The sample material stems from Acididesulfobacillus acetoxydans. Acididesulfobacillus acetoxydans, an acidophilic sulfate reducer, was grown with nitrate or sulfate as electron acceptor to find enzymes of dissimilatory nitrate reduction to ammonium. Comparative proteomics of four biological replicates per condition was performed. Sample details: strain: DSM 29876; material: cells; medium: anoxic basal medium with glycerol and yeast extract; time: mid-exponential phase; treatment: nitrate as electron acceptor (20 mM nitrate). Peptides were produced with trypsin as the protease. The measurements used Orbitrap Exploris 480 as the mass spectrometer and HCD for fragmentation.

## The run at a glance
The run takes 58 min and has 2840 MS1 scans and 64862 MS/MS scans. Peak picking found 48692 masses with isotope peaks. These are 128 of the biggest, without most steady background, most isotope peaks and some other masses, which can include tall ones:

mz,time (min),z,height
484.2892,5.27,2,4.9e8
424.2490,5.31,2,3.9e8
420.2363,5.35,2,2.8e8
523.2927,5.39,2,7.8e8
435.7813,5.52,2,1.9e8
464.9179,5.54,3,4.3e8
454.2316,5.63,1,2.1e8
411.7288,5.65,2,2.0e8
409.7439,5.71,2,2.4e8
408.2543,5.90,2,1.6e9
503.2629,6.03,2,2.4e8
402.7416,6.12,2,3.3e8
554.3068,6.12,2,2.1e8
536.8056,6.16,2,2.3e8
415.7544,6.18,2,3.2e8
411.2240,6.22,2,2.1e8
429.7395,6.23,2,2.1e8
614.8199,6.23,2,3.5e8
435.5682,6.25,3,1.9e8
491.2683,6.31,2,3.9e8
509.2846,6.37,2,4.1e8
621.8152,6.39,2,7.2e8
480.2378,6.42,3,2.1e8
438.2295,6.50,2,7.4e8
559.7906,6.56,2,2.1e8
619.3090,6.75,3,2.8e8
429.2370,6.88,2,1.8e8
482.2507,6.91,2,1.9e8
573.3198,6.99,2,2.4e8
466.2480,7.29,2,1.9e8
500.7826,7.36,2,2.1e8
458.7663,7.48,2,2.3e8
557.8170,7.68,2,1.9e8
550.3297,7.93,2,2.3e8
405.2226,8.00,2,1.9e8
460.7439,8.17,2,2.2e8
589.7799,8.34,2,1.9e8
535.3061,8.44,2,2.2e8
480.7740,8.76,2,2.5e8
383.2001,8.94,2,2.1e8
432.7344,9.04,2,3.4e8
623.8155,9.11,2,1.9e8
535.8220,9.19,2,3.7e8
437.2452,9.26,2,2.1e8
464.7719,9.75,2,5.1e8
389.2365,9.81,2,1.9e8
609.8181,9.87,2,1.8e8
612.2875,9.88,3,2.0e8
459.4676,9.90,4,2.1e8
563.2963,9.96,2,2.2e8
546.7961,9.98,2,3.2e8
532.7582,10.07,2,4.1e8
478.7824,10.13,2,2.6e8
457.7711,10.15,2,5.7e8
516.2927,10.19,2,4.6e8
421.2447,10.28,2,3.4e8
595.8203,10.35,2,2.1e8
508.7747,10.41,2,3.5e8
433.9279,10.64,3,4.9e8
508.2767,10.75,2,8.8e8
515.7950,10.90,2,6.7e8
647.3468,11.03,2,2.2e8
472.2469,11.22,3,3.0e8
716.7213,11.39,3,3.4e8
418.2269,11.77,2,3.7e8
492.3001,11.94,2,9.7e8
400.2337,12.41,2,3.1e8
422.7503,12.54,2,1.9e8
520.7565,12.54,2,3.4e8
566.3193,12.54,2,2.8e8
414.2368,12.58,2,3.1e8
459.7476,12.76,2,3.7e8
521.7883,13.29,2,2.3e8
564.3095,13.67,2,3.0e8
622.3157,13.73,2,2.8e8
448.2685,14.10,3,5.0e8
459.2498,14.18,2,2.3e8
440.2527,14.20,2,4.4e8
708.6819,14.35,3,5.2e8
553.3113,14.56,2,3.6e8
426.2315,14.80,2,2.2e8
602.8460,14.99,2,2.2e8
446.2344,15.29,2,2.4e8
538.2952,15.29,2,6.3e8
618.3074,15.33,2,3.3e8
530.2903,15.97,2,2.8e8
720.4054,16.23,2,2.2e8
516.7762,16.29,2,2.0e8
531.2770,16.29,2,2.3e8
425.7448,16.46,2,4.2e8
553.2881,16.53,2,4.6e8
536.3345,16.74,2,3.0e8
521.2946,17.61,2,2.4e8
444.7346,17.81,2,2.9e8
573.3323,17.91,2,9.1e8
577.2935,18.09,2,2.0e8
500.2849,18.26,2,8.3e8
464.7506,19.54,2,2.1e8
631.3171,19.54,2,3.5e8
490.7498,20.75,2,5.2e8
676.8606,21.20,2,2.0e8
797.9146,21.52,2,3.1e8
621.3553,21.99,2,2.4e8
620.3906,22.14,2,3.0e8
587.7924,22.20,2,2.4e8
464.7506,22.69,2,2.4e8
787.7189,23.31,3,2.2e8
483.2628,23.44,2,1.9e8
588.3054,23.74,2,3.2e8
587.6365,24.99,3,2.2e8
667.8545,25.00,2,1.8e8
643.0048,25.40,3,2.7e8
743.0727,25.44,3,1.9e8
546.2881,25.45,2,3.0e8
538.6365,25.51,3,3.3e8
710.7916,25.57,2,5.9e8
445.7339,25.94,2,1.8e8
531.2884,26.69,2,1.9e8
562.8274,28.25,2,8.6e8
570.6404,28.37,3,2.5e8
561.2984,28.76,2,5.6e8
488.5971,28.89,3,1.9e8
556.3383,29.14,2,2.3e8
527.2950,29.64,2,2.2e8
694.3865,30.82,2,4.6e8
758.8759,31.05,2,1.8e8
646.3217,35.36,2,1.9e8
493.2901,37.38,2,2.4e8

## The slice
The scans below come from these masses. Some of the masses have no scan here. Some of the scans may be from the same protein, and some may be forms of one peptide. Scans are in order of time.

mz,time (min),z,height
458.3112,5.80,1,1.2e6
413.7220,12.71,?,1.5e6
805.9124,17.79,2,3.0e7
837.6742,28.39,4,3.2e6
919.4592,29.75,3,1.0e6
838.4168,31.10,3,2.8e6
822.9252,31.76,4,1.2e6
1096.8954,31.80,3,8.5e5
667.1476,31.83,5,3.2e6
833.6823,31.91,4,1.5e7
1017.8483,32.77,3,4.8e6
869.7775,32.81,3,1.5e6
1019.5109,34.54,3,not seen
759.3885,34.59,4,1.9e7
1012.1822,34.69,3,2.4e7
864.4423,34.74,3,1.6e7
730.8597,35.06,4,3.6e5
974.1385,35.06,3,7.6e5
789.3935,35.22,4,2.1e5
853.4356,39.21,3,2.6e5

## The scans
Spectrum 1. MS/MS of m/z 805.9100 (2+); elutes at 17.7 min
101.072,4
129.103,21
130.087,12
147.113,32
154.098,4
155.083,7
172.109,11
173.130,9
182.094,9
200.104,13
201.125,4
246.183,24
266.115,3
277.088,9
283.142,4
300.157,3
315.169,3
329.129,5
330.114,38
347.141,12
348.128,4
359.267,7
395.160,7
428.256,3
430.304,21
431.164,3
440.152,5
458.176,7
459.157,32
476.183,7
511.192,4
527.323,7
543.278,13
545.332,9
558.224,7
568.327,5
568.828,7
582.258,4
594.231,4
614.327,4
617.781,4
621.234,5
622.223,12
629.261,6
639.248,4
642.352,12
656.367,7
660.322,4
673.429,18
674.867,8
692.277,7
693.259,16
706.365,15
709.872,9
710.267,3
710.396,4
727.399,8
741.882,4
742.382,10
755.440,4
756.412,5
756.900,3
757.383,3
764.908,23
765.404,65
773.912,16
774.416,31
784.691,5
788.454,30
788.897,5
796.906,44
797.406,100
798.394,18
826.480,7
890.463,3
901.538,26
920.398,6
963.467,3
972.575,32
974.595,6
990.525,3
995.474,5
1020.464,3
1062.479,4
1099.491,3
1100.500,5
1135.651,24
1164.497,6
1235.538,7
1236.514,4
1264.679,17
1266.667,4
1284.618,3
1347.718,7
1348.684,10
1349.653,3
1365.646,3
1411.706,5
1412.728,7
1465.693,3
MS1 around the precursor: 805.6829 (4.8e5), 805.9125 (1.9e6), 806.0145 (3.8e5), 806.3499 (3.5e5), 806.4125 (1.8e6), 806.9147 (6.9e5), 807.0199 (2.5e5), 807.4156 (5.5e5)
Identified fragments:
147.113  y(1) +K
246.183  y(2) +V
359.267  y(3) +L
430.304  y(4) +A
545.332  y(5) +D
673.429  y(6) +K
788.454  y(7) +D
901.538  y(8) +I
972.575  y(9) +A
1135.651  y(10) +Y
568.327  y(10)++
1264.679  y(11) +E
706.365  y(12)++ +M[Oxidation]
741.882  y(13)++ +A
200.104  b(2) +QA
347.141  b(3) +M[Oxidation]
476.183  b(4) +E
639.248  b(5) +Y
1365.646  b(12)
129.103  y(1)-H2O
130.087  y(1)-NH3
527.323  y(5)-H2O
1347.718  y(12)-CH4SO
182.094  b(2)-H2O
283.142  b(3)-CH4SO
329.129  b(3)-H2O
330.114  b(3)-NH3
458.176  b(4)-H2O
459.157  b(4)-NH3
621.234  b(5)-H2O
622.223  b(5)-NH3
692.277  b(6)-H2O
693.259  b(6)-NH3
1164.497  b(10)-NH3
582.258  b(10)-H2O++
1235.538  b(11)-NH3
617.781  b(11)-H2O++
101.072  a(1)
172.109  a(2)
773.912  precursor-CH4SO++
796.906  precursor-H2O++
797.406  precursor-NH3++
277.088  int. M[Oxidation]E
300.157  int. AID
315.169  int. KDA
428.256  int. AIDK
440.152  int. M[Oxidation]EY
511.192  int. AM[Oxidation]EY
568.828  y(10)++ isotope
Assignment: QAM[Oxidation]EYAIDKDALVK - very high
From: Heme-binding protein A (DEACI_2838, A0A8S0Y3K4)

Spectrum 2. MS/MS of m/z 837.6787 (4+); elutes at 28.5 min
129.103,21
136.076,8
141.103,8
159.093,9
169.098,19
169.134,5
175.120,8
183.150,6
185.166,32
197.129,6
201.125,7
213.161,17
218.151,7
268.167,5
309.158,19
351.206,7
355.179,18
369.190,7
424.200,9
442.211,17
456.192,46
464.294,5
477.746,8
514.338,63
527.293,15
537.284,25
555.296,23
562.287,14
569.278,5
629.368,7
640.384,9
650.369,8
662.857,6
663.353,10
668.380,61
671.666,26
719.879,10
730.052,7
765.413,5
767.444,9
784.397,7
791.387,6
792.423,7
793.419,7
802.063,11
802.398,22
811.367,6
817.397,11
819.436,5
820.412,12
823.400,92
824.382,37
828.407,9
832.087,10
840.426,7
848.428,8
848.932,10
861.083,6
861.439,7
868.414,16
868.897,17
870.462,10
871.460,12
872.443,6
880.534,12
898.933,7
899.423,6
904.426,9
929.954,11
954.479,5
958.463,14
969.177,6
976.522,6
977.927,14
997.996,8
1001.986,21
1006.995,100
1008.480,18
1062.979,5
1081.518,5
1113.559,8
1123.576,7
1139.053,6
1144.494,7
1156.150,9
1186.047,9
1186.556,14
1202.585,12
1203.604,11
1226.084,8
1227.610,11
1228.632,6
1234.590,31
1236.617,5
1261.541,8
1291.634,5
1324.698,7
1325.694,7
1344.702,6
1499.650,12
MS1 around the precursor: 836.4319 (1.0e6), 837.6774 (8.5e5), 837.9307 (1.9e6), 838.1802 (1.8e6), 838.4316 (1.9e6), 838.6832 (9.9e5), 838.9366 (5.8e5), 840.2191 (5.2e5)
Identified fragments:
218.151  y(2) +AK
514.338  y(5) +PAK
629.368  y(6) +D
792.423  y(7) +Y
1324.698  y(12)
662.857  y(12)++
719.879  y(13)++ +N
784.397  y(14)++ +E
848.428  y(15)++ +Q
929.954  y(16)++ +Y
958.463  y(17)++ +G
1006.995  y(18)++ +P
671.666  y(18)+++
1186.047  y(21)++ +PNM[Oxidation]
1234.590  y(22)++ +P
823.400  y(22)+++
861.083  y(23)+++ +L
213.161  b(2) +IV
767.444  b(7)
880.534  b(8) +L
129.103  y(1)-H2O
201.125  y(2)-NH3
1123.576  y(10)-NH3
562.287  y(10)-NH3++
997.996  y(18)-H2O++
1202.585  y(22)-CH4SO++
1226.084  y(22)-NH3++
185.166  a(2)
268.167  int. VPA
309.158  int. PPN
355.179  int. PAW
442.211  int. PAWS
456.192  int. PPNM[Oxidation]
555.296  int. PAWSI
668.380  int. PAWSIL
136.076  Y immonium
159.093  W immonium
848.932  y(15)++ isotope
1186.556  y(21)++ isotope
1325.694  y(12) isotope
Assignment: IVPAWSILPPNM[Oxidation]PGYQENPSGYKYDPAKAK - very high
From: Heme-binding protein A (DEACI_2838, A0A8S0Y3K4)

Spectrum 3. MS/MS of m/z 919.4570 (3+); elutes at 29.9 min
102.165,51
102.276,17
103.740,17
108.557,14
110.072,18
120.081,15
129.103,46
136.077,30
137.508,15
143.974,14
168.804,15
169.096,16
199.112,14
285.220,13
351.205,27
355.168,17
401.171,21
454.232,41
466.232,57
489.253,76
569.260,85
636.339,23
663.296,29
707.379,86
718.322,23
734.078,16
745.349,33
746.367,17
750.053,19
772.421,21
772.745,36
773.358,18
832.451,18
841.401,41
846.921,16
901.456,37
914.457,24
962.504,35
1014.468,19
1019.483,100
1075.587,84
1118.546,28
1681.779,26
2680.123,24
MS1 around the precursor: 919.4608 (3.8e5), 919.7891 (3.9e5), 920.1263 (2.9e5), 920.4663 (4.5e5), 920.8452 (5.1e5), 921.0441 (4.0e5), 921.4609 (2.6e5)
Identified fragments:
489.253  y(4)
718.322  y(6) +ND
1019.483  y(9) +STL
1118.546  y(10) +V
1681.779  y(15)
841.401  y(15)++
962.504  b(8)
1075.587  b(9) +I
129.103  y(1)-H2O
914.457  y(8)-H2O
745.349  b(6)-NH3
401.171  int. PTSD
120.081  F immonium
136.077  Y immonium
Assignment: DKKQDFSLIPTSDYVSTLNDPNMK - high
From: Heme-binding protein A (DEACI_2838, A0A8S0Y3K4)

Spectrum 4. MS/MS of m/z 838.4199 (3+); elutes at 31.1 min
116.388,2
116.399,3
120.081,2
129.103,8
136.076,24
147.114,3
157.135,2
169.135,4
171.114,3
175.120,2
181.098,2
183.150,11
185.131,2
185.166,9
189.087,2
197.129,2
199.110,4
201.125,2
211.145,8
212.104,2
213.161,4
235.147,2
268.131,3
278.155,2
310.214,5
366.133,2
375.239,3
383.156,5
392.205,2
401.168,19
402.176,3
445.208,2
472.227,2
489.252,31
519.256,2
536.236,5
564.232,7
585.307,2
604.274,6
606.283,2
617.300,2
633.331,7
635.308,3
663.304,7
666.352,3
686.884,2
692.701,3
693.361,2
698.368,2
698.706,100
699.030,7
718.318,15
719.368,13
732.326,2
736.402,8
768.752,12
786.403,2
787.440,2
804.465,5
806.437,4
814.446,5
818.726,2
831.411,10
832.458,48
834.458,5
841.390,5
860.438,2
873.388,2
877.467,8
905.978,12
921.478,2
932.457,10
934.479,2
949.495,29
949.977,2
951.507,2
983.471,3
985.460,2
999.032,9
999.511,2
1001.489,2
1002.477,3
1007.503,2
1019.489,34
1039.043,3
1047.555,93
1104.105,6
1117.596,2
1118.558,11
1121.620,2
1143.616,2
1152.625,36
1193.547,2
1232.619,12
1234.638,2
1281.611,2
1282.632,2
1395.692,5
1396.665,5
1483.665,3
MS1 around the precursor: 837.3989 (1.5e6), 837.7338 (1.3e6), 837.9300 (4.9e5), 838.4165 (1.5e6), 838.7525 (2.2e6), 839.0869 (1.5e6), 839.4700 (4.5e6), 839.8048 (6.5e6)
Against scan 3, the neutral mass is about 243.11 Da lighter. Shared peaks include that scan's y(4), y(6), y(9), y(10) and y(15)++. Moved by the same mass: that scan's b(9) to 832.458 (b(7) here).
Identified fragments:
147.114  y(1) +K
278.155  y(2) +M
489.252  y(4) +PN
604.274  y(5) +D
718.318  y(6) +N
831.411  y(7) +L
932.457  y(8) +T
1019.489  y(9) +S
1118.558  y(10) +V
1281.611  y(11) +Y
1396.665  y(12) +D
1483.665  y(13) +S
841.390  y(15)++ +PT
519.256  b(4)
606.283  b(5) +S
719.368  b(6) +L
832.458  b(7) +I
1117.596  b(10) +PTS
1232.619  b(11) +D
1395.692  b(12) +Y
129.103  y(1)-H2O
472.227  y(4)-NH3
1001.489  y(9)-H2O
120.081  b(2)-H2O++
814.446  b(7)-H2O
804.465  a(7)
366.133  int. SDY
401.168  int. PTSD
564.232  int. PTSDY
663.304  int. PTSDYV
136.076  Y immonium
Assignment: KQDFSLIPTSDYVSTLNDPNMK - very high
From: Heme-binding protein A (DEACI_2838, A0A8S0Y3K4)

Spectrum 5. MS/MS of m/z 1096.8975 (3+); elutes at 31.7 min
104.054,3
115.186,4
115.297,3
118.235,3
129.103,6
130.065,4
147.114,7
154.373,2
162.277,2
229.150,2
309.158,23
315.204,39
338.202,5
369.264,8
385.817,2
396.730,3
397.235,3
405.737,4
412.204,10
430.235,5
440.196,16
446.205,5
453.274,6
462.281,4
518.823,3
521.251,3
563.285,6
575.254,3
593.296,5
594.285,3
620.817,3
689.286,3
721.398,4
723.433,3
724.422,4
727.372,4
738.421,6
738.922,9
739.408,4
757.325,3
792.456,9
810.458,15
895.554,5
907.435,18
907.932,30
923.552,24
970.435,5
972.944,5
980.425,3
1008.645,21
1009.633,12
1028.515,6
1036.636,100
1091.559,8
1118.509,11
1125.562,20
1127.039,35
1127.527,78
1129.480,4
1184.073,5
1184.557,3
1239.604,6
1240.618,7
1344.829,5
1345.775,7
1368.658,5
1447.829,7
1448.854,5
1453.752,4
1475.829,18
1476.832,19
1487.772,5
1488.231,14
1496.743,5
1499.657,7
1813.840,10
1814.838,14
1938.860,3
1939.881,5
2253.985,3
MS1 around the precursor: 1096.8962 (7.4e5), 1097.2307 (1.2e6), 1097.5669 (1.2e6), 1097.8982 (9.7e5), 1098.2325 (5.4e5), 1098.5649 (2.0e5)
Identified fragments:
147.114  y(1) +K
315.204  y(3) +PA
430.235  y(4) +D
593.296  y(5) +Y
721.398  y(6) +K
1028.515  y(9) +SGY
1125.562  y(10) +P
563.285  y(10)++
1239.604  y(11) +N
1368.658  y(12) +E
1813.840  y(16)
907.435  y(16)++
972.944  y(17)++ +M
1127.039  y(20)++ +PPN
369.264  b(3) +RIV
723.433  b(6) +PAW
810.458  b(7) +S
405.737  b(7)++
923.552  b(8) +I
462.281  b(8)++
1036.636  b(9) +L
518.823  b(9)++
1475.829  b(13)
738.421  b(13)++
129.103  y(1)-H2O
1118.509  y(20)-NH3++
792.456  b(7)-H2O
396.730  b(7)-H2O++
453.274  b(8)-H2O++
895.554  a(8)
1008.645  a(9)
1447.829  a(13)
309.158  int. PPN
440.196  int. PPNM
446.205  int. PGYQ
575.254  int. PGYQE
104.054  M immonium
738.922  b(13)++ isotope
907.932  y(16)++ isotope
1240.618  y(11) isotope
1476.832  b(13) isotope
1814.838  y(16) isotope
Assignment: RIVPAWSILPPNMPGYQENPSGYKYDPAK - very high
From: Heme-binding protein A (DEACI_2838, A0A8S0Y3K4)

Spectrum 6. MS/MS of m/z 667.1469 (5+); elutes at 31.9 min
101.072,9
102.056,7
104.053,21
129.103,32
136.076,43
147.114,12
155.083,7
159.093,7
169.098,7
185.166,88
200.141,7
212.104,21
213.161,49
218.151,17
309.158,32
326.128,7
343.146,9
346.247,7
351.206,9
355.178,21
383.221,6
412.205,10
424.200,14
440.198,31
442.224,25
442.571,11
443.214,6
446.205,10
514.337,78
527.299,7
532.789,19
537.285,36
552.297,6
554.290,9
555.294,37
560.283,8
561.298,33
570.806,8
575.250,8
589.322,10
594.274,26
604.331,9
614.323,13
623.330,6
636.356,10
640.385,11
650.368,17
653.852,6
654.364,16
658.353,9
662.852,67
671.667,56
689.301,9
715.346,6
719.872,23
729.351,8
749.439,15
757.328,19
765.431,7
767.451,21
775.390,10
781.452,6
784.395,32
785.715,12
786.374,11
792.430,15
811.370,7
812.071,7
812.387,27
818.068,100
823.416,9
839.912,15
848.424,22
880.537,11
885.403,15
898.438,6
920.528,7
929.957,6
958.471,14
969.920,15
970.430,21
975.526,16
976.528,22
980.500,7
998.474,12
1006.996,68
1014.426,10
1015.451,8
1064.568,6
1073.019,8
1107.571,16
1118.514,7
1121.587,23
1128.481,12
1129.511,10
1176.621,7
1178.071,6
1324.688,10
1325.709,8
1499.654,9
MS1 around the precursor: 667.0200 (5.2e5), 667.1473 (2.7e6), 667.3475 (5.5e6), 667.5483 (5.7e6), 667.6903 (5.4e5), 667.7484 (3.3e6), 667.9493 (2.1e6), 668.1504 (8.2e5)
Against scan 2, this peptide measures about 15.99 Da lighter. The peaks in common include that scan's y(12)++, y(13)++, y(14)++, y(15)++, y(16)++, y(17)++, y(18)++ and y(18)+++. Shifted by that mass, divided by the ion's charge: that scan's y(21)++ to 1178.071, y(22)+++ to 818.068.
Identified fragments:
147.114  y(1) +K
218.151  y(2) +A
346.247  y(3) +K
514.337  y(5) +PA
792.430  y(7) +YD
920.528  y(8) +K
570.806  y(10)++ +GY
614.323  y(11)++ +S
1324.688  y(12) +P
662.852  y(12)++
719.872  y(13)++ +N
784.395  y(14)++ +E
848.424  y(15)++ +Q
929.957  y(16)++ +Y
958.471  y(17)++ +G
1006.996  y(18)++ +P
671.667  y(18)+++
715.346  y(19)+++ +M
1178.071  y(21)++ +PN
785.715  y(21)+++
818.068  y(22)+++ +P
213.161  b(2) +IV
654.364  b(6)
767.451  b(7) +I
880.537  b(8) +L
129.103  y(1)-H2O
200.141  y(2)-H2O
653.852  y(12)-H2O++
839.912  y(15)-NH3++
998.474  y(18)-NH3++
636.356  b(6)-H2O
749.439  b(7)-H2O
185.166  a(2)
155.083  int. PG
169.098  int. PA
212.104  int. PN
309.158  int. PPN
343.146  int. PNM
355.178  int. PAW
440.198  int. PPNM
446.205  int. PGYQ
555.294  int. PAWSI
575.250  int. PGYQE
594.274  int. PPNMPG
101.072  Q immonium
102.056  E immonium
104.053  M immonium
136.076  Y immonium
159.093  W immonium
Assignment: IVPAWSILPPNMPGYQENPSGYKYDPAKAK - very high
From: Heme-binding protein A (DEACI_2838, A0A8S0Y3K4)
Likely interfering peptide: MGHIELAAPVSHIWYFK (3+), giving b(3) 326.128, b(8) 823.416, y(7) 980.500, y(9) 1176.621

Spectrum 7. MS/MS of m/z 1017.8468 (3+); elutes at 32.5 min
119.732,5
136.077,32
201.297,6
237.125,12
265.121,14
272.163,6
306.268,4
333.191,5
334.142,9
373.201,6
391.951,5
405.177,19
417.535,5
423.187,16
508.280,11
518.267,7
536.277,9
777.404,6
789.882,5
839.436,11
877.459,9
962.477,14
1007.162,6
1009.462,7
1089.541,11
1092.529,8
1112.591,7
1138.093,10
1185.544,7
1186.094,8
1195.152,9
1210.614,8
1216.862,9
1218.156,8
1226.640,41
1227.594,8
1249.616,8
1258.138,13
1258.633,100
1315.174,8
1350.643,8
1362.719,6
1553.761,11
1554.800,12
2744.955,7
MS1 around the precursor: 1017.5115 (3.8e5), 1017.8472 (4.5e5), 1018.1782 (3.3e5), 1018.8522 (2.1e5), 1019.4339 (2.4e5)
Identified fragments:
333.191  y(2) +WK
777.404  y(13)++
1258.633  y(22)++
1315.174  y(23)++ +L
265.121  b(2) +YT
423.187  b(4) +SA
536.277  b(5) +L
962.477  b(19)++
1249.616  y(22)-H2O++
334.142  b(3)-H2O
405.177  b(4)-H2O
518.267  b(5)-H2O
789.882  b(15)-NH3++
237.125  a(2)
508.280  a(5)
272.163  int. SAL
136.077  Y immonium
Assignment: YTSALPN[Deamidated]QGDLSLHPIGTGPFM[Oxidation]FKEWK - very low; YTSALPNQ[Deamidated]GDLSLHPIGTGPFM[Oxidation]FKEWK - very low; YTSALPNQGDLSLHPIGTGPFM[Oxidation]FKEWK selected as M+1 - very low
From: Heme-binding protein A (DEACI_2838, A0A8S0Y3K4), if the peptide is right

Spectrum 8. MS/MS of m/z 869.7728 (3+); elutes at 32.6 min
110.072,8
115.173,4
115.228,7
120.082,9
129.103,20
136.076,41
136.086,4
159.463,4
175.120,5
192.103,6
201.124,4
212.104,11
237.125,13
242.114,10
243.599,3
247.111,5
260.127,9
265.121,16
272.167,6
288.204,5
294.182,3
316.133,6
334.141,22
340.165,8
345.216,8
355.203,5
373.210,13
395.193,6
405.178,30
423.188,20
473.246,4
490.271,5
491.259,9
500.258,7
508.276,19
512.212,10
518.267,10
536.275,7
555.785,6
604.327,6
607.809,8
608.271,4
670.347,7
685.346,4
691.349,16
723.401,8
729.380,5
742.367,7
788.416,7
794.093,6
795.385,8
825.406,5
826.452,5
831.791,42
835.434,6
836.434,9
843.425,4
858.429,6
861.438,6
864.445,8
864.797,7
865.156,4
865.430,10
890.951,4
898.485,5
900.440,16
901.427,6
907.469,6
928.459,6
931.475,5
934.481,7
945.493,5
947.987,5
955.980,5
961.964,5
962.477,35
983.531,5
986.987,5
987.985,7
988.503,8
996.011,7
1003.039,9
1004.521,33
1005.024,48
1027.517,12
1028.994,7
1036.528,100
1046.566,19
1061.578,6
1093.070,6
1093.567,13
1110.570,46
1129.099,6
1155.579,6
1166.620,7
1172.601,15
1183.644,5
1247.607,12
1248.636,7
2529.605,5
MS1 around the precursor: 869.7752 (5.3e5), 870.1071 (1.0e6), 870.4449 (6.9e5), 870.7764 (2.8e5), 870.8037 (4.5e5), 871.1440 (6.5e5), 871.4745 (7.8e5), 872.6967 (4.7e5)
Identified fragments:
294.182  y(2) +FK
685.346  y(5) +PFM[Oxidation]
742.367  y(6) +G
843.425  y(7) +T
900.440  y(8) +G
1110.570  y(10) +PI
555.785  y(10)++
987.985  y(18)++
1036.528  y(19)++ +P
1093.070  y(20)++ +L
265.121  b(2) +YT
423.188  b(4) +SA
536.275  b(5) +L
1247.607  b(12)
129.103  y(1)-H2O
825.406  y(7)-H2O
836.434  y(8)-CH4SO
1093.567  y(10)-NH3
858.429  y(16)-NH3++
1004.521  y(19)-CH4SO++
1027.517  y(19)-H2O++
247.111  b(2)-H2O
334.141  b(3)-H2O
405.178  b(4)-H2O
518.267  b(5)-H2O
237.125  a(2)
395.193  a(4)
242.114  int. TSA-H2O
260.127  int. TSA
340.165  int. PNQ
373.210  int. TSAL
512.212  int. PNQGD
110.072  H immonium
120.082  F immonium
136.076  Y immonium
1005.024  y(19)-CH4SO++ isotope
Assignment: YTSALPNQGDLSLHPIGTGPFM[Oxidation]FK - high
From: Heme-binding protein A (DEACI_2838, A0A8S0Y3K4)

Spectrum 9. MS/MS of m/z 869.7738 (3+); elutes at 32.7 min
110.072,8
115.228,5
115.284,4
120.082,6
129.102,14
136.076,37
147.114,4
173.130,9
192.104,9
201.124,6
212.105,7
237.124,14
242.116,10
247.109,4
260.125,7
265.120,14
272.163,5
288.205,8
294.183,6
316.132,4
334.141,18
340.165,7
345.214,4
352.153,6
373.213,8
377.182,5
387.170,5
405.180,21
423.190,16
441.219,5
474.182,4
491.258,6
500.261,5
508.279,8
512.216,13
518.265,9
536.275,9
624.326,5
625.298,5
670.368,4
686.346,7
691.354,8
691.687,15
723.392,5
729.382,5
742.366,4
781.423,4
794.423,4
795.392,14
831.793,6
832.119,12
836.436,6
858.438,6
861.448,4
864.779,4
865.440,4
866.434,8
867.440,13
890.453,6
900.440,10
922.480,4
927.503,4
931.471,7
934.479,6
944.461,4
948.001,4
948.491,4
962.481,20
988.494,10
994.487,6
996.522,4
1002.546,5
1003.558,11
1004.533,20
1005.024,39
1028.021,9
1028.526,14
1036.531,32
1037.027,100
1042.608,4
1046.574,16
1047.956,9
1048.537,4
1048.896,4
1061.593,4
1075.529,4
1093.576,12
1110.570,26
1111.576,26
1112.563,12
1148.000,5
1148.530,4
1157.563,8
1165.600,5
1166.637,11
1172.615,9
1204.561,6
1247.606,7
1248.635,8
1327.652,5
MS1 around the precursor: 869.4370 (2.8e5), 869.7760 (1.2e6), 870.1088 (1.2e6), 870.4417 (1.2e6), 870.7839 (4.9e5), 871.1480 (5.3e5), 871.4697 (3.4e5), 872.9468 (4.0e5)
The same precursor as scan 8 and at about the same time. Shared peaks include scan 8's b(4), b(5), b(12), y(2), y(6), y(8), y(10) and y(19)++.
Identified fragments:
147.114  y(1) +K
294.183  y(2) +F
441.219  y(3) +M[Oxidation]
742.366  y(6) +GPF
900.440  y(8) +GT
1110.570  y(10) +PI
624.326  y(11)++ +H
1036.531  y(19)++
265.120  b(2) +YT
352.153  b(3) +S
423.190  b(4) +A
536.275  b(5) +L
1247.606  b(12)
1157.563  b(22)++
129.102  y(1)-H2O
836.436  y(8)-CH4SO
1046.574  y(10)-CH4SO
858.438  y(16)-NH3++
1028.021  y(19)-NH3++
247.109  b(2)-H2O
334.141  b(3)-H2O
405.180  b(4)-H2O
518.265  b(5)-H2O
1075.529  b(21)-NH3++
237.124  a(2)
508.279  a(5)
242.116  int. TSA-H2O
260.125  int. TSA
272.163  int. SAL
340.165  int. PNQ
373.213  int. TSAL
512.216  int. PNQGD
625.298  int. PNQGDL
110.072  H immonium
120.082  F immonium
136.076  Y immonium
1028.526  y(19)-NH3++ isotope
1111.576  y(10) isotope
Assignment: YTSALPNQGDLSLHPIGTGPFM[Oxidation]FK - very high
From: Heme-binding protein A (DEACI_2838, A0A8S0Y3K4)

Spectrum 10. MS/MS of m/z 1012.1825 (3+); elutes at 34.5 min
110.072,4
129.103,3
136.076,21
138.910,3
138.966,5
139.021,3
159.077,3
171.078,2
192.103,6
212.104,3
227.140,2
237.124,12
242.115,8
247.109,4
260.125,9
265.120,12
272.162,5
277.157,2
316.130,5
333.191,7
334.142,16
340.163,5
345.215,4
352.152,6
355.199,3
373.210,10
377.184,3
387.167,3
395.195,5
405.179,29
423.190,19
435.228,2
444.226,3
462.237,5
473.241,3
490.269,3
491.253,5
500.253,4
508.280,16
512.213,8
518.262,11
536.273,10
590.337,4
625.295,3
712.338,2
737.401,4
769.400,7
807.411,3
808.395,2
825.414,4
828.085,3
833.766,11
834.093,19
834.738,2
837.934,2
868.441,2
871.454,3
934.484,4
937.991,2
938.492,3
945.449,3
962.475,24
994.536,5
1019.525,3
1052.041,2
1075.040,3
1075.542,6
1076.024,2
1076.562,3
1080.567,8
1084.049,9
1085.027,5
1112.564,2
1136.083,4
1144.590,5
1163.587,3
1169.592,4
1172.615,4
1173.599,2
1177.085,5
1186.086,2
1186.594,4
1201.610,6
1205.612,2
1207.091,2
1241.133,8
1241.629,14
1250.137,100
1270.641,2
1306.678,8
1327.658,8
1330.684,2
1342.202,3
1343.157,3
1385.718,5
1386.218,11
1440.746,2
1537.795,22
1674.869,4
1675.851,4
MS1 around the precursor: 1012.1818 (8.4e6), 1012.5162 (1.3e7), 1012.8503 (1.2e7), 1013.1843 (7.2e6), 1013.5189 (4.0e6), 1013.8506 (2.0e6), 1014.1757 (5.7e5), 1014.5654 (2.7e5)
Relative to scan 9, the neutral mass is about 427.23 Da heavier. The peaks in common include that scan's b(2), b(3), b(4) and b(5). Moved by the same mass, divided by the ion's charge: that scan's y(3) to 868.441 (y(6) here), y(6) to 1169.592 (y(9) here), y(8) to 1327.658 (y(11) here), y(10) to 1537.795 (y(13) here), y(11)++ to 837.934 (y(14)++ here).
Identified fragments:
333.191  y(2) +WK
462.237  y(3) +E
590.337  y(4) +K
737.401  y(5) +F
868.441  y(6) +M
1112.564  y(8) +PF
1169.592  y(9) +G
1270.641  y(10) +T
1327.658  y(11) +G
1440.746  y(12) +I
1537.795  y(13) +P
769.400  y(13)++
1674.869  y(14) +H
837.934  y(14)++
937.991  y(16)++ +SL
994.536  y(17)++ +L
1052.041  y(18)++ +D
1080.567  y(19)++ +G
1144.590  y(20)++ +Q
1201.610  y(21)++ +N
1250.137  y(22)++ +P
1306.678  y(23)++ +L
1342.202  y(24)++ +A
1385.718  y(25)++ +S
265.120  b(2) +YT
352.152  b(3) +S
423.190  b(4) +A
536.273  b(5) +L
1084.049  b(21)++
129.103  y(1)-H2O
444.226  y(3)-H2O
1136.083  y(20)-NH3++
1241.133  y(22)-H2O++
1241.629  y(22)-NH3++
247.109  b(2)-H2O
334.142  b(3)-H2O
405.179  b(4)-H2O
518.262  b(5)-H2O
1075.040  b(21)-H2O++
1075.542  b(21)-NH3++
1343.157  b(25)-NH3++
237.124  a(2)
395.195  a(4)
508.280  a(5)
159.077  int. SA
212.104  int. PN
242.115  int. TSA-H2O
260.125  int. TSA
272.162  int. SAL
316.130  int. EW
340.163  int. PNQ
373.210  int. TSAL
512.213  int. PNQGD
625.295  int. PNQGDL
110.072  H immonium
136.076  Y immonium
938.492  y(16)++ isotope
1386.218  y(25)++ isotope
Assignment: YTSALPNQGDLSLHPIGTGPFMFKEWK - very high
From: Heme-binding protein A (DEACI_2838, A0A8S0Y3K4)

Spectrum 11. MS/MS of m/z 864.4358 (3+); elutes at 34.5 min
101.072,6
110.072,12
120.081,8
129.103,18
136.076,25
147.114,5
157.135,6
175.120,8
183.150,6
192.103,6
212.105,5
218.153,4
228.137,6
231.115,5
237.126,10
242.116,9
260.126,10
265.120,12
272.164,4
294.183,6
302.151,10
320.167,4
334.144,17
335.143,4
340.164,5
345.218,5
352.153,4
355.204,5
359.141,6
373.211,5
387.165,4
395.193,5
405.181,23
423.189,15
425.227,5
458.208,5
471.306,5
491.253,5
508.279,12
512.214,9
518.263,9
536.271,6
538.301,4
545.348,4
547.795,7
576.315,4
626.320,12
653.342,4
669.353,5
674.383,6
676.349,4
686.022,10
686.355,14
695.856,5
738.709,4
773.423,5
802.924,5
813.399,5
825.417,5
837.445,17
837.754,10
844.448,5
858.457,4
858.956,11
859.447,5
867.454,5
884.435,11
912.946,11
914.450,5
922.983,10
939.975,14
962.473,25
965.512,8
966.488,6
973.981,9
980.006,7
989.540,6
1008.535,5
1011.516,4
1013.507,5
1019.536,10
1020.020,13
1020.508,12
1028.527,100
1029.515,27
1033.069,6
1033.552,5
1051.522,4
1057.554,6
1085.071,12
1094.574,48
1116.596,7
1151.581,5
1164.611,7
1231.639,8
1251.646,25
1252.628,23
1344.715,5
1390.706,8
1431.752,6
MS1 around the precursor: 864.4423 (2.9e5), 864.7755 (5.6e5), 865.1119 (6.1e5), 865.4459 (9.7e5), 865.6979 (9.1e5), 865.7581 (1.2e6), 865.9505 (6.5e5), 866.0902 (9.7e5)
Compared with scan 8, the neutral mass is about 16.01 Da lighter. Recurring here: scan 8's b(2), b(4), b(5) and y(2). Moved by the same mass, divided by the ion's charge: scan 8's y(8) to 884.435, y(10) to 1094.574, y(19)++ to 1028.527, y(20)++ to 1085.071.
Identified fragments:
147.114  y(1) +K
294.183  y(2) +F
425.227  y(3) +M
669.353  y(5) +PF
884.435  y(8) +GTG
1094.574  y(10) +PI
547.795  y(10)++
1231.639  y(11) +H
1344.715  y(12) +L
1431.752  y(13) +S
858.956  y(16)++ +GDL
922.983  y(17)++ +Q
980.006  y(18)++ +N
1028.527  y(19)++ +P
1085.071  y(20)++ +L
265.120  b(2) +YT
352.153  b(3) +S
423.189  b(4) +A
536.271  b(5) +L
129.103  y(1)-H2O
1019.536  y(19)-H2O++
1020.020  y(19)-NH3++
334.144  b(3)-H2O
405.181  b(4)-H2O
518.263  b(5)-H2O
914.450  b(9)-H2O
237.126  a(2)
395.193  a(4)
508.279  a(5)
858.457  precursor-H2O+++
212.105  int. PN
242.116  int. TSA-H2O
260.126  int. TSA
272.164  int. SAL
302.151  int. GPF
340.164  int. PNQ
373.211  int. TSAL
512.214  int. PNQGD
101.072  Q immonium
110.072  H immonium
120.081  F immonium
136.076  Y immonium
Assignment: YTSALPNQGDLSLHPIGTGPFMFK - high
From: Heme-binding protein A (DEACI_2838, A0A8S0Y3K4)
Likely interfering peptide: FTALGPLLEKNPLGAHGISFPAQEQYEELKR (4+), giving y(1) 175.120, y(4) 545.348, y(5) 674.383, y(7) 965.512, y(11) 1390.706

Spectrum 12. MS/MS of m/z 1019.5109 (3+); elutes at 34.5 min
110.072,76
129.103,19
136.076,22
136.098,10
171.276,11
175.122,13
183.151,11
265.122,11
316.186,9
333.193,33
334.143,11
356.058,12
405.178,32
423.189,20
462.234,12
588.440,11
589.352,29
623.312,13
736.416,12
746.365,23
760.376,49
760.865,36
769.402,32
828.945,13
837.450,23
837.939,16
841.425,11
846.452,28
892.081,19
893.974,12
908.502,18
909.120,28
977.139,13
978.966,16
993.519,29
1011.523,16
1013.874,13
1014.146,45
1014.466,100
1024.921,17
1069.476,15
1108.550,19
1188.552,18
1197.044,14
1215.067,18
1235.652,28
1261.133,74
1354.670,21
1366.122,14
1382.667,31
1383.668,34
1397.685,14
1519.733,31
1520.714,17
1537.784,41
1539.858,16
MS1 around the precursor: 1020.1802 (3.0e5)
Identified fragments:
333.193  y(2) +WK
462.234  y(3) +E
1537.784  y(13)
769.402  y(13)++
837.939  y(14)++ +H
1261.133  y(22)++
265.122  b(2) +YT
423.189  b(4) +SA
1069.476  b(10)
1382.667  b(13) +LSL
1519.733  b(14) +H
760.376  b(14)++
129.103  y(1)-H2O
828.945  y(14)-H2O++
334.143  b(3)-H2O
405.178  b(4)-H2O
1354.670  a(13)
110.072  H immonium
136.076  Y immonium
1383.668  b(13) isotope
Assignment: YTSALPNQGDLSLHPIGTGPFMFKEWK + a sodium ion in place of a proton (+21.982 Da) (site open) - low
From: Heme-binding protein A (DEACI_2838, A0A8S0Y3K4), if the peptide is right

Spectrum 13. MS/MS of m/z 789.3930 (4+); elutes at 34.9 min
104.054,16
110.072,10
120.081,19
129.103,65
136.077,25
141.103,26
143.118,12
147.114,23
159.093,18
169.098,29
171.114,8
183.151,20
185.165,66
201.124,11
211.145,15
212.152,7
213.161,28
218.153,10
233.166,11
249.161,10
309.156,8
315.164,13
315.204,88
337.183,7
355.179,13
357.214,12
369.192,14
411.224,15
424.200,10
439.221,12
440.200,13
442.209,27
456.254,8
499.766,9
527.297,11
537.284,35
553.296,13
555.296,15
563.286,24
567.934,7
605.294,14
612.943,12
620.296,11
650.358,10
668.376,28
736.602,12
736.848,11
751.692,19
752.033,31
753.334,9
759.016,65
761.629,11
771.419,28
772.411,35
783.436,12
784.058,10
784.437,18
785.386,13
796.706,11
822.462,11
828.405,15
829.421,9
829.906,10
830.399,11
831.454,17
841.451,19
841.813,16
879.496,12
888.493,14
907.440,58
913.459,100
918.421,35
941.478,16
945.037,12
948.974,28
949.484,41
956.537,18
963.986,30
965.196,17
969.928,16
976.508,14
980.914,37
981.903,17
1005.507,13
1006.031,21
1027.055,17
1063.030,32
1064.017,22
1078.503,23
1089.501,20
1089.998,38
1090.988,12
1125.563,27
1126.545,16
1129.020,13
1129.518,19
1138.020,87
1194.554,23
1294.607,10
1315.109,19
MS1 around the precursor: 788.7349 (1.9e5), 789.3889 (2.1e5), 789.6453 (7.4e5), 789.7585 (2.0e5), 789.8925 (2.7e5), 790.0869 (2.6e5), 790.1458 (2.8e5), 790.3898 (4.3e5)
Identified fragments: none
Assignment: unassigned

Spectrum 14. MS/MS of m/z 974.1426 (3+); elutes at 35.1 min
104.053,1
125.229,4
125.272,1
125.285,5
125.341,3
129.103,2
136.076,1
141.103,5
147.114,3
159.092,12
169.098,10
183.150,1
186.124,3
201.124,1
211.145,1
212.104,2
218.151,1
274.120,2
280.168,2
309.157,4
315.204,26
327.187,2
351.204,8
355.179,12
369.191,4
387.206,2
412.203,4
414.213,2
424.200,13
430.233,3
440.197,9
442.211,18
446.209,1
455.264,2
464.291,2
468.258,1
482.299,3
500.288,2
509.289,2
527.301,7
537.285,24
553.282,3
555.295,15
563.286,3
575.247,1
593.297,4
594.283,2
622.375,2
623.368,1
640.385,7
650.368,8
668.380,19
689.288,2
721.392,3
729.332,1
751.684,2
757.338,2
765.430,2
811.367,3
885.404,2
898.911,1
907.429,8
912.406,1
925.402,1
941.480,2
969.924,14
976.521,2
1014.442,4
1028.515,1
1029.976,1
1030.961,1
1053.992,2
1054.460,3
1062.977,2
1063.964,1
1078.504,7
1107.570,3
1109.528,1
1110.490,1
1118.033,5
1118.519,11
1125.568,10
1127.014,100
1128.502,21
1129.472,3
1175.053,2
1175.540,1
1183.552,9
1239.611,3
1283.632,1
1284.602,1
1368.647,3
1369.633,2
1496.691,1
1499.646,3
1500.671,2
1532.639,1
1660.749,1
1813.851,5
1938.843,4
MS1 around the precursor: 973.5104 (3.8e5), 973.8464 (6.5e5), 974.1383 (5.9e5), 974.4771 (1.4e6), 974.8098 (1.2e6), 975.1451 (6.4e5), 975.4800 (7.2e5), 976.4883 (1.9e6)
Against scan 5, this peptide measures about 368.26 Da lighter. The peaks in common include that scan's y(9), y(10), y(10)++, y(11), y(12), y(16), y(16)++ and y(20)++. Shifted by that mass: that scan's b(8) to 555.295 (b(5) here), b(9) to 668.380 (b(6) here), b(13) to 1107.570 (b(10) here).
Identified fragments:
147.114  y(1) +K
218.151  y(2) +A
315.204  y(3) +P
430.233  y(4) +D
593.297  y(5) +Y
721.392  y(6) +K
941.480  y(8) +GY
1028.515  y(9) +S
1125.568  y(10) +P
563.286  y(10)++
1239.611  y(11) +N
1368.647  y(12) +E
1813.851  y(16)
907.429  y(16)++
1029.976  y(18)++ +NM
1078.504  y(19)++ +P
1127.014  y(20)++ +P
1283.632  y(23)++ +SIL
169.098  b(2) +PA
355.179  b(3) +W
442.211  b(4) +S
555.295  b(5) +I
668.380  b(6) +L
765.430  b(7) +P
976.521  b(9) +PN
1107.570  b(10) +M
129.103  y(1)-H2O
201.124  y(2)-NH3
898.911  y(16)-NH3++
1118.519  y(20)-NH3++
1175.053  y(21)-NH3++
424.200  b(4)-H2O
537.285  b(5)-H2O
650.368  b(6)-H2O
141.103  a(2)
327.187  a(3)
414.213  a(4)
527.301  a(5)
640.385  a(6)
183.150  int. LP-CO
211.145  int. LP
212.104  int. PN
274.120  int. WS
309.157  int. PPN
369.191  int. WSI-H2O
387.206  int. WSI
440.197  int. PPNM
446.209  int. PGYQ
500.288  int. WSIL
575.247  int. PGYQE
689.288  int. PGYQEN
104.053  M immonium
136.076  Y immonium
159.092  W immonium
Assignment: PAWSILPPNMPGYQENPSGYKYDPAK - very high
From: Heme-binding protein A (DEACI_2838, A0A8S0Y3K4)

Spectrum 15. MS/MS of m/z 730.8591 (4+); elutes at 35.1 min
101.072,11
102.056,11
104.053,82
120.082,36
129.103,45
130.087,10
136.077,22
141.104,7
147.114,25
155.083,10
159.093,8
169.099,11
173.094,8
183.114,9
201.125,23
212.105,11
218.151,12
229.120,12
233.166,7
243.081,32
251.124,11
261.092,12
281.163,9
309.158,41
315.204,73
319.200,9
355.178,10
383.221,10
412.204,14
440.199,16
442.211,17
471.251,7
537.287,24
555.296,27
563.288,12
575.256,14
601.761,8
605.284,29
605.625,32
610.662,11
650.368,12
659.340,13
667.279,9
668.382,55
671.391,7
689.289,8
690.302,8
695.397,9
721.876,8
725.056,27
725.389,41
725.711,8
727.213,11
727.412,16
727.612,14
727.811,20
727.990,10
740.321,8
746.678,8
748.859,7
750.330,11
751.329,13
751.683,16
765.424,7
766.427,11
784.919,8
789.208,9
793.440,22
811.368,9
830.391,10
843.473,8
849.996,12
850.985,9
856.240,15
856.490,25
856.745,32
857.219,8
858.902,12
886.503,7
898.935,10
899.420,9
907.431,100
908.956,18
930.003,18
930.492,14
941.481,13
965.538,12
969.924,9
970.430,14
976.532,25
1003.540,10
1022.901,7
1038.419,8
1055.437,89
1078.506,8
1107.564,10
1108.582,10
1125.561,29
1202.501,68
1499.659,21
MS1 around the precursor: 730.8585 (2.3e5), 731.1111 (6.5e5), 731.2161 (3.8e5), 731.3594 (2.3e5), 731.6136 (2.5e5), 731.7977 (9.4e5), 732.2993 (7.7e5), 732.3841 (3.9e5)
The same neutral mass as scan 14, in a different charge state and at about the same time. Recurring here: scan 14's y(1), y(2), y(3), y(8), y(10), y(10)++, y(16)++ and y(19)++.
Identified fragments:
147.114  y(1) +K
218.151  y(2) +A
315.204  y(3) +P
941.481  y(8)
471.251  y(8)++
1125.561  y(10) +PS
563.288  y(10)++
748.859  y(13)++ +QEN
830.391  y(14)++ +Y
858.902  y(15)++ +G
907.431  y(16)++ +P
605.284  y(16)+++
1078.506  y(19)++ +PNM
751.683  y(20)+++ +P
169.099  b(2) +PA
355.178  b(3) +W
442.211  b(4) +S
555.296  b(5) +I
668.382  b(6) +L
765.424  b(7) +P
976.532  b(9) +PN
1107.564  b(10) +M
129.103  y(1)-H2O
130.087  y(1)-NH3
201.125  y(2)-NH3
537.287  b(5)-H2O
650.368  b(6)-H2O
141.104  a(2)
309.158  int. PPN
440.199  int. PPNM
689.289  int. PGYQEN
101.072  Q immonium
102.056  E immonium
104.053  M immonium
136.077  Y immonium
159.093  W immonium
Assignment: PAWSILPPNMPGYQENPSGYKYDPAK - very high
From: Heme-binding protein A (DEACI_2838, A0A8S0Y3K4)

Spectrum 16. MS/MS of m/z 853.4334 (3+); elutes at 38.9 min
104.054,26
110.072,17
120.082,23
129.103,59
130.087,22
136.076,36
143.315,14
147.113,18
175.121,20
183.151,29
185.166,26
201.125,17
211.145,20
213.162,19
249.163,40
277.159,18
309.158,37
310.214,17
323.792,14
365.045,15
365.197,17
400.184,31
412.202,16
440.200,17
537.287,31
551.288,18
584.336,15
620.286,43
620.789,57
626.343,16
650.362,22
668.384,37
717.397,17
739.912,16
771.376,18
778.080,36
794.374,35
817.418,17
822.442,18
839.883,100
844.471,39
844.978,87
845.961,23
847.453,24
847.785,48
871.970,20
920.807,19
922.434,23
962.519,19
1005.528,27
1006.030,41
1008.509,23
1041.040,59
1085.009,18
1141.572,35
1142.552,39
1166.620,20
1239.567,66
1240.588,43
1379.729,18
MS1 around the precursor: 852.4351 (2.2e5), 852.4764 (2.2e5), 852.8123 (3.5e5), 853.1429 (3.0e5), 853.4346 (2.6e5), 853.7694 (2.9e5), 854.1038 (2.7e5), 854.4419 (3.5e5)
Compared with scan 6, this peptide measures about 773.42 Da lighter. The peaks in common include scan 6's b(2) and y(1). Moved by the same mass, divided by the ion's charge: scan 6's y(18)++ to 620.286 (y(11)++ here).
Identified fragments:
147.113  y(1) +K
551.288  y(5)
794.374  y(7) +EN
922.434  y(8) +Q
1239.567  y(11) +PGY
620.286  y(11)++
839.883  y(15)++
213.162  b(2) +IV
310.214  b(3) +P
129.103  y(1)-H2O
130.087  y(1)-NH3
185.166  a(2)
309.158  int. PPN
440.200  int. PPNM
668.384  int. PAWSIL
104.054  M immonium
136.076  Y immonium
620.789  y(11)++ isotope
Assignment: IVPAWSILPPNMPGYQENPSGYK - high
From: Heme-binding protein A (DEACI_2838, A0A8S0Y3K4)

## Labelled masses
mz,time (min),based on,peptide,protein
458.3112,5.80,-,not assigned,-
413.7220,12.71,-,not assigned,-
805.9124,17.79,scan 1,QAM[Oxidation]EYAIDKDALVK,Heme-binding protein A (A0A8S0Y3K4)
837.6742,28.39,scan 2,IVPAWSILPPNM[Oxidation]PGYQENPSGYKYDPAKAK,Heme-binding protein A (A0A8S0Y3K4)
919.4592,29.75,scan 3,DKKQDFSLIPTSDYVSTLNDPNMK,Heme-binding protein A (A0A8S0Y3K4)
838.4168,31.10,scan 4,KQDFSLIPTSDYVSTLNDPNMK,Heme-binding protein A (A0A8S0Y3K4)
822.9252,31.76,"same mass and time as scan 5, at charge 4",RIVPAWSILPPNMPGYQENPSGYKYDPAK,Heme-binding protein A (A0A8S0Y3K4)
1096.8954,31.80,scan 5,RIVPAWSILPPNMPGYQENPSGYKYDPAK,Heme-binding protein A (A0A8S0Y3K4)
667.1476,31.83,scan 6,IVPAWSILPPNMPGYQENPSGYKYDPAKAK,Heme-binding protein A (A0A8S0Y3K4)
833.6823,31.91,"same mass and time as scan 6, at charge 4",IVPAWSILPPNMPGYQENPSGYKYDPAKAK,Heme-binding protein A (A0A8S0Y3K4)
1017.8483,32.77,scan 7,YTSALPN[Deamidated]QGDLSLHPIGTGPFM[Oxidation]FKEWK (only a guess),"Heme-binding protein A (A0A8S0Y3K4), if the peptide is right"
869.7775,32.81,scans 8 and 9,YTSALPNQGDLSLHPIGTGPFM[Oxidation]FK,Heme-binding protein A (A0A8S0Y3K4)
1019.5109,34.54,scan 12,"YTSALPNQGDLSLHPIGTGPFMFKEWK, carrying a sodium ion in place of a proton (+21.982 Da) at an undetermined site (only a guess)","Heme-binding protein A (A0A8S0Y3K4), if the peptide is right"
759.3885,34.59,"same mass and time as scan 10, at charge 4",YTSALPNQGDLSLHPIGTGPFMFKEWK,Heme-binding protein A (A0A8S0Y3K4)
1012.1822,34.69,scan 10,YTSALPNQGDLSLHPIGTGPFMFKEWK,Heme-binding protein A (A0A8S0Y3K4)
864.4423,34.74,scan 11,YTSALPNQGDLSLHPIGTGPFMFK,Heme-binding protein A (A0A8S0Y3K4)
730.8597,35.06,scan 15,PAWSILPPNMPGYQENPSGYKYDPAK,Heme-binding protein A (A0A8S0Y3K4)
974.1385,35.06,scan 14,PAWSILPPNMPGYQENPSGYKYDPAK,Heme-binding protein A (A0A8S0Y3K4)
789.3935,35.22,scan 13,not assigned,-
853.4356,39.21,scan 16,IVPAWSILPPNMPGYQENPSGYK,Heme-binding protein A (A0A8S0Y3K4)

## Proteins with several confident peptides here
- Scans 1, 2, 3, 4, 5, 6, 8, 9, 10, 11, 14, 15 and 16: 9 peptides of Heme-binding protein A (DEACI_2838, A0A8S0Y3K4). These scans cover residues 209-235, 281-304, 334-347 and 352-382 of its 564 residues. Scans 7 and 12 may belong here too.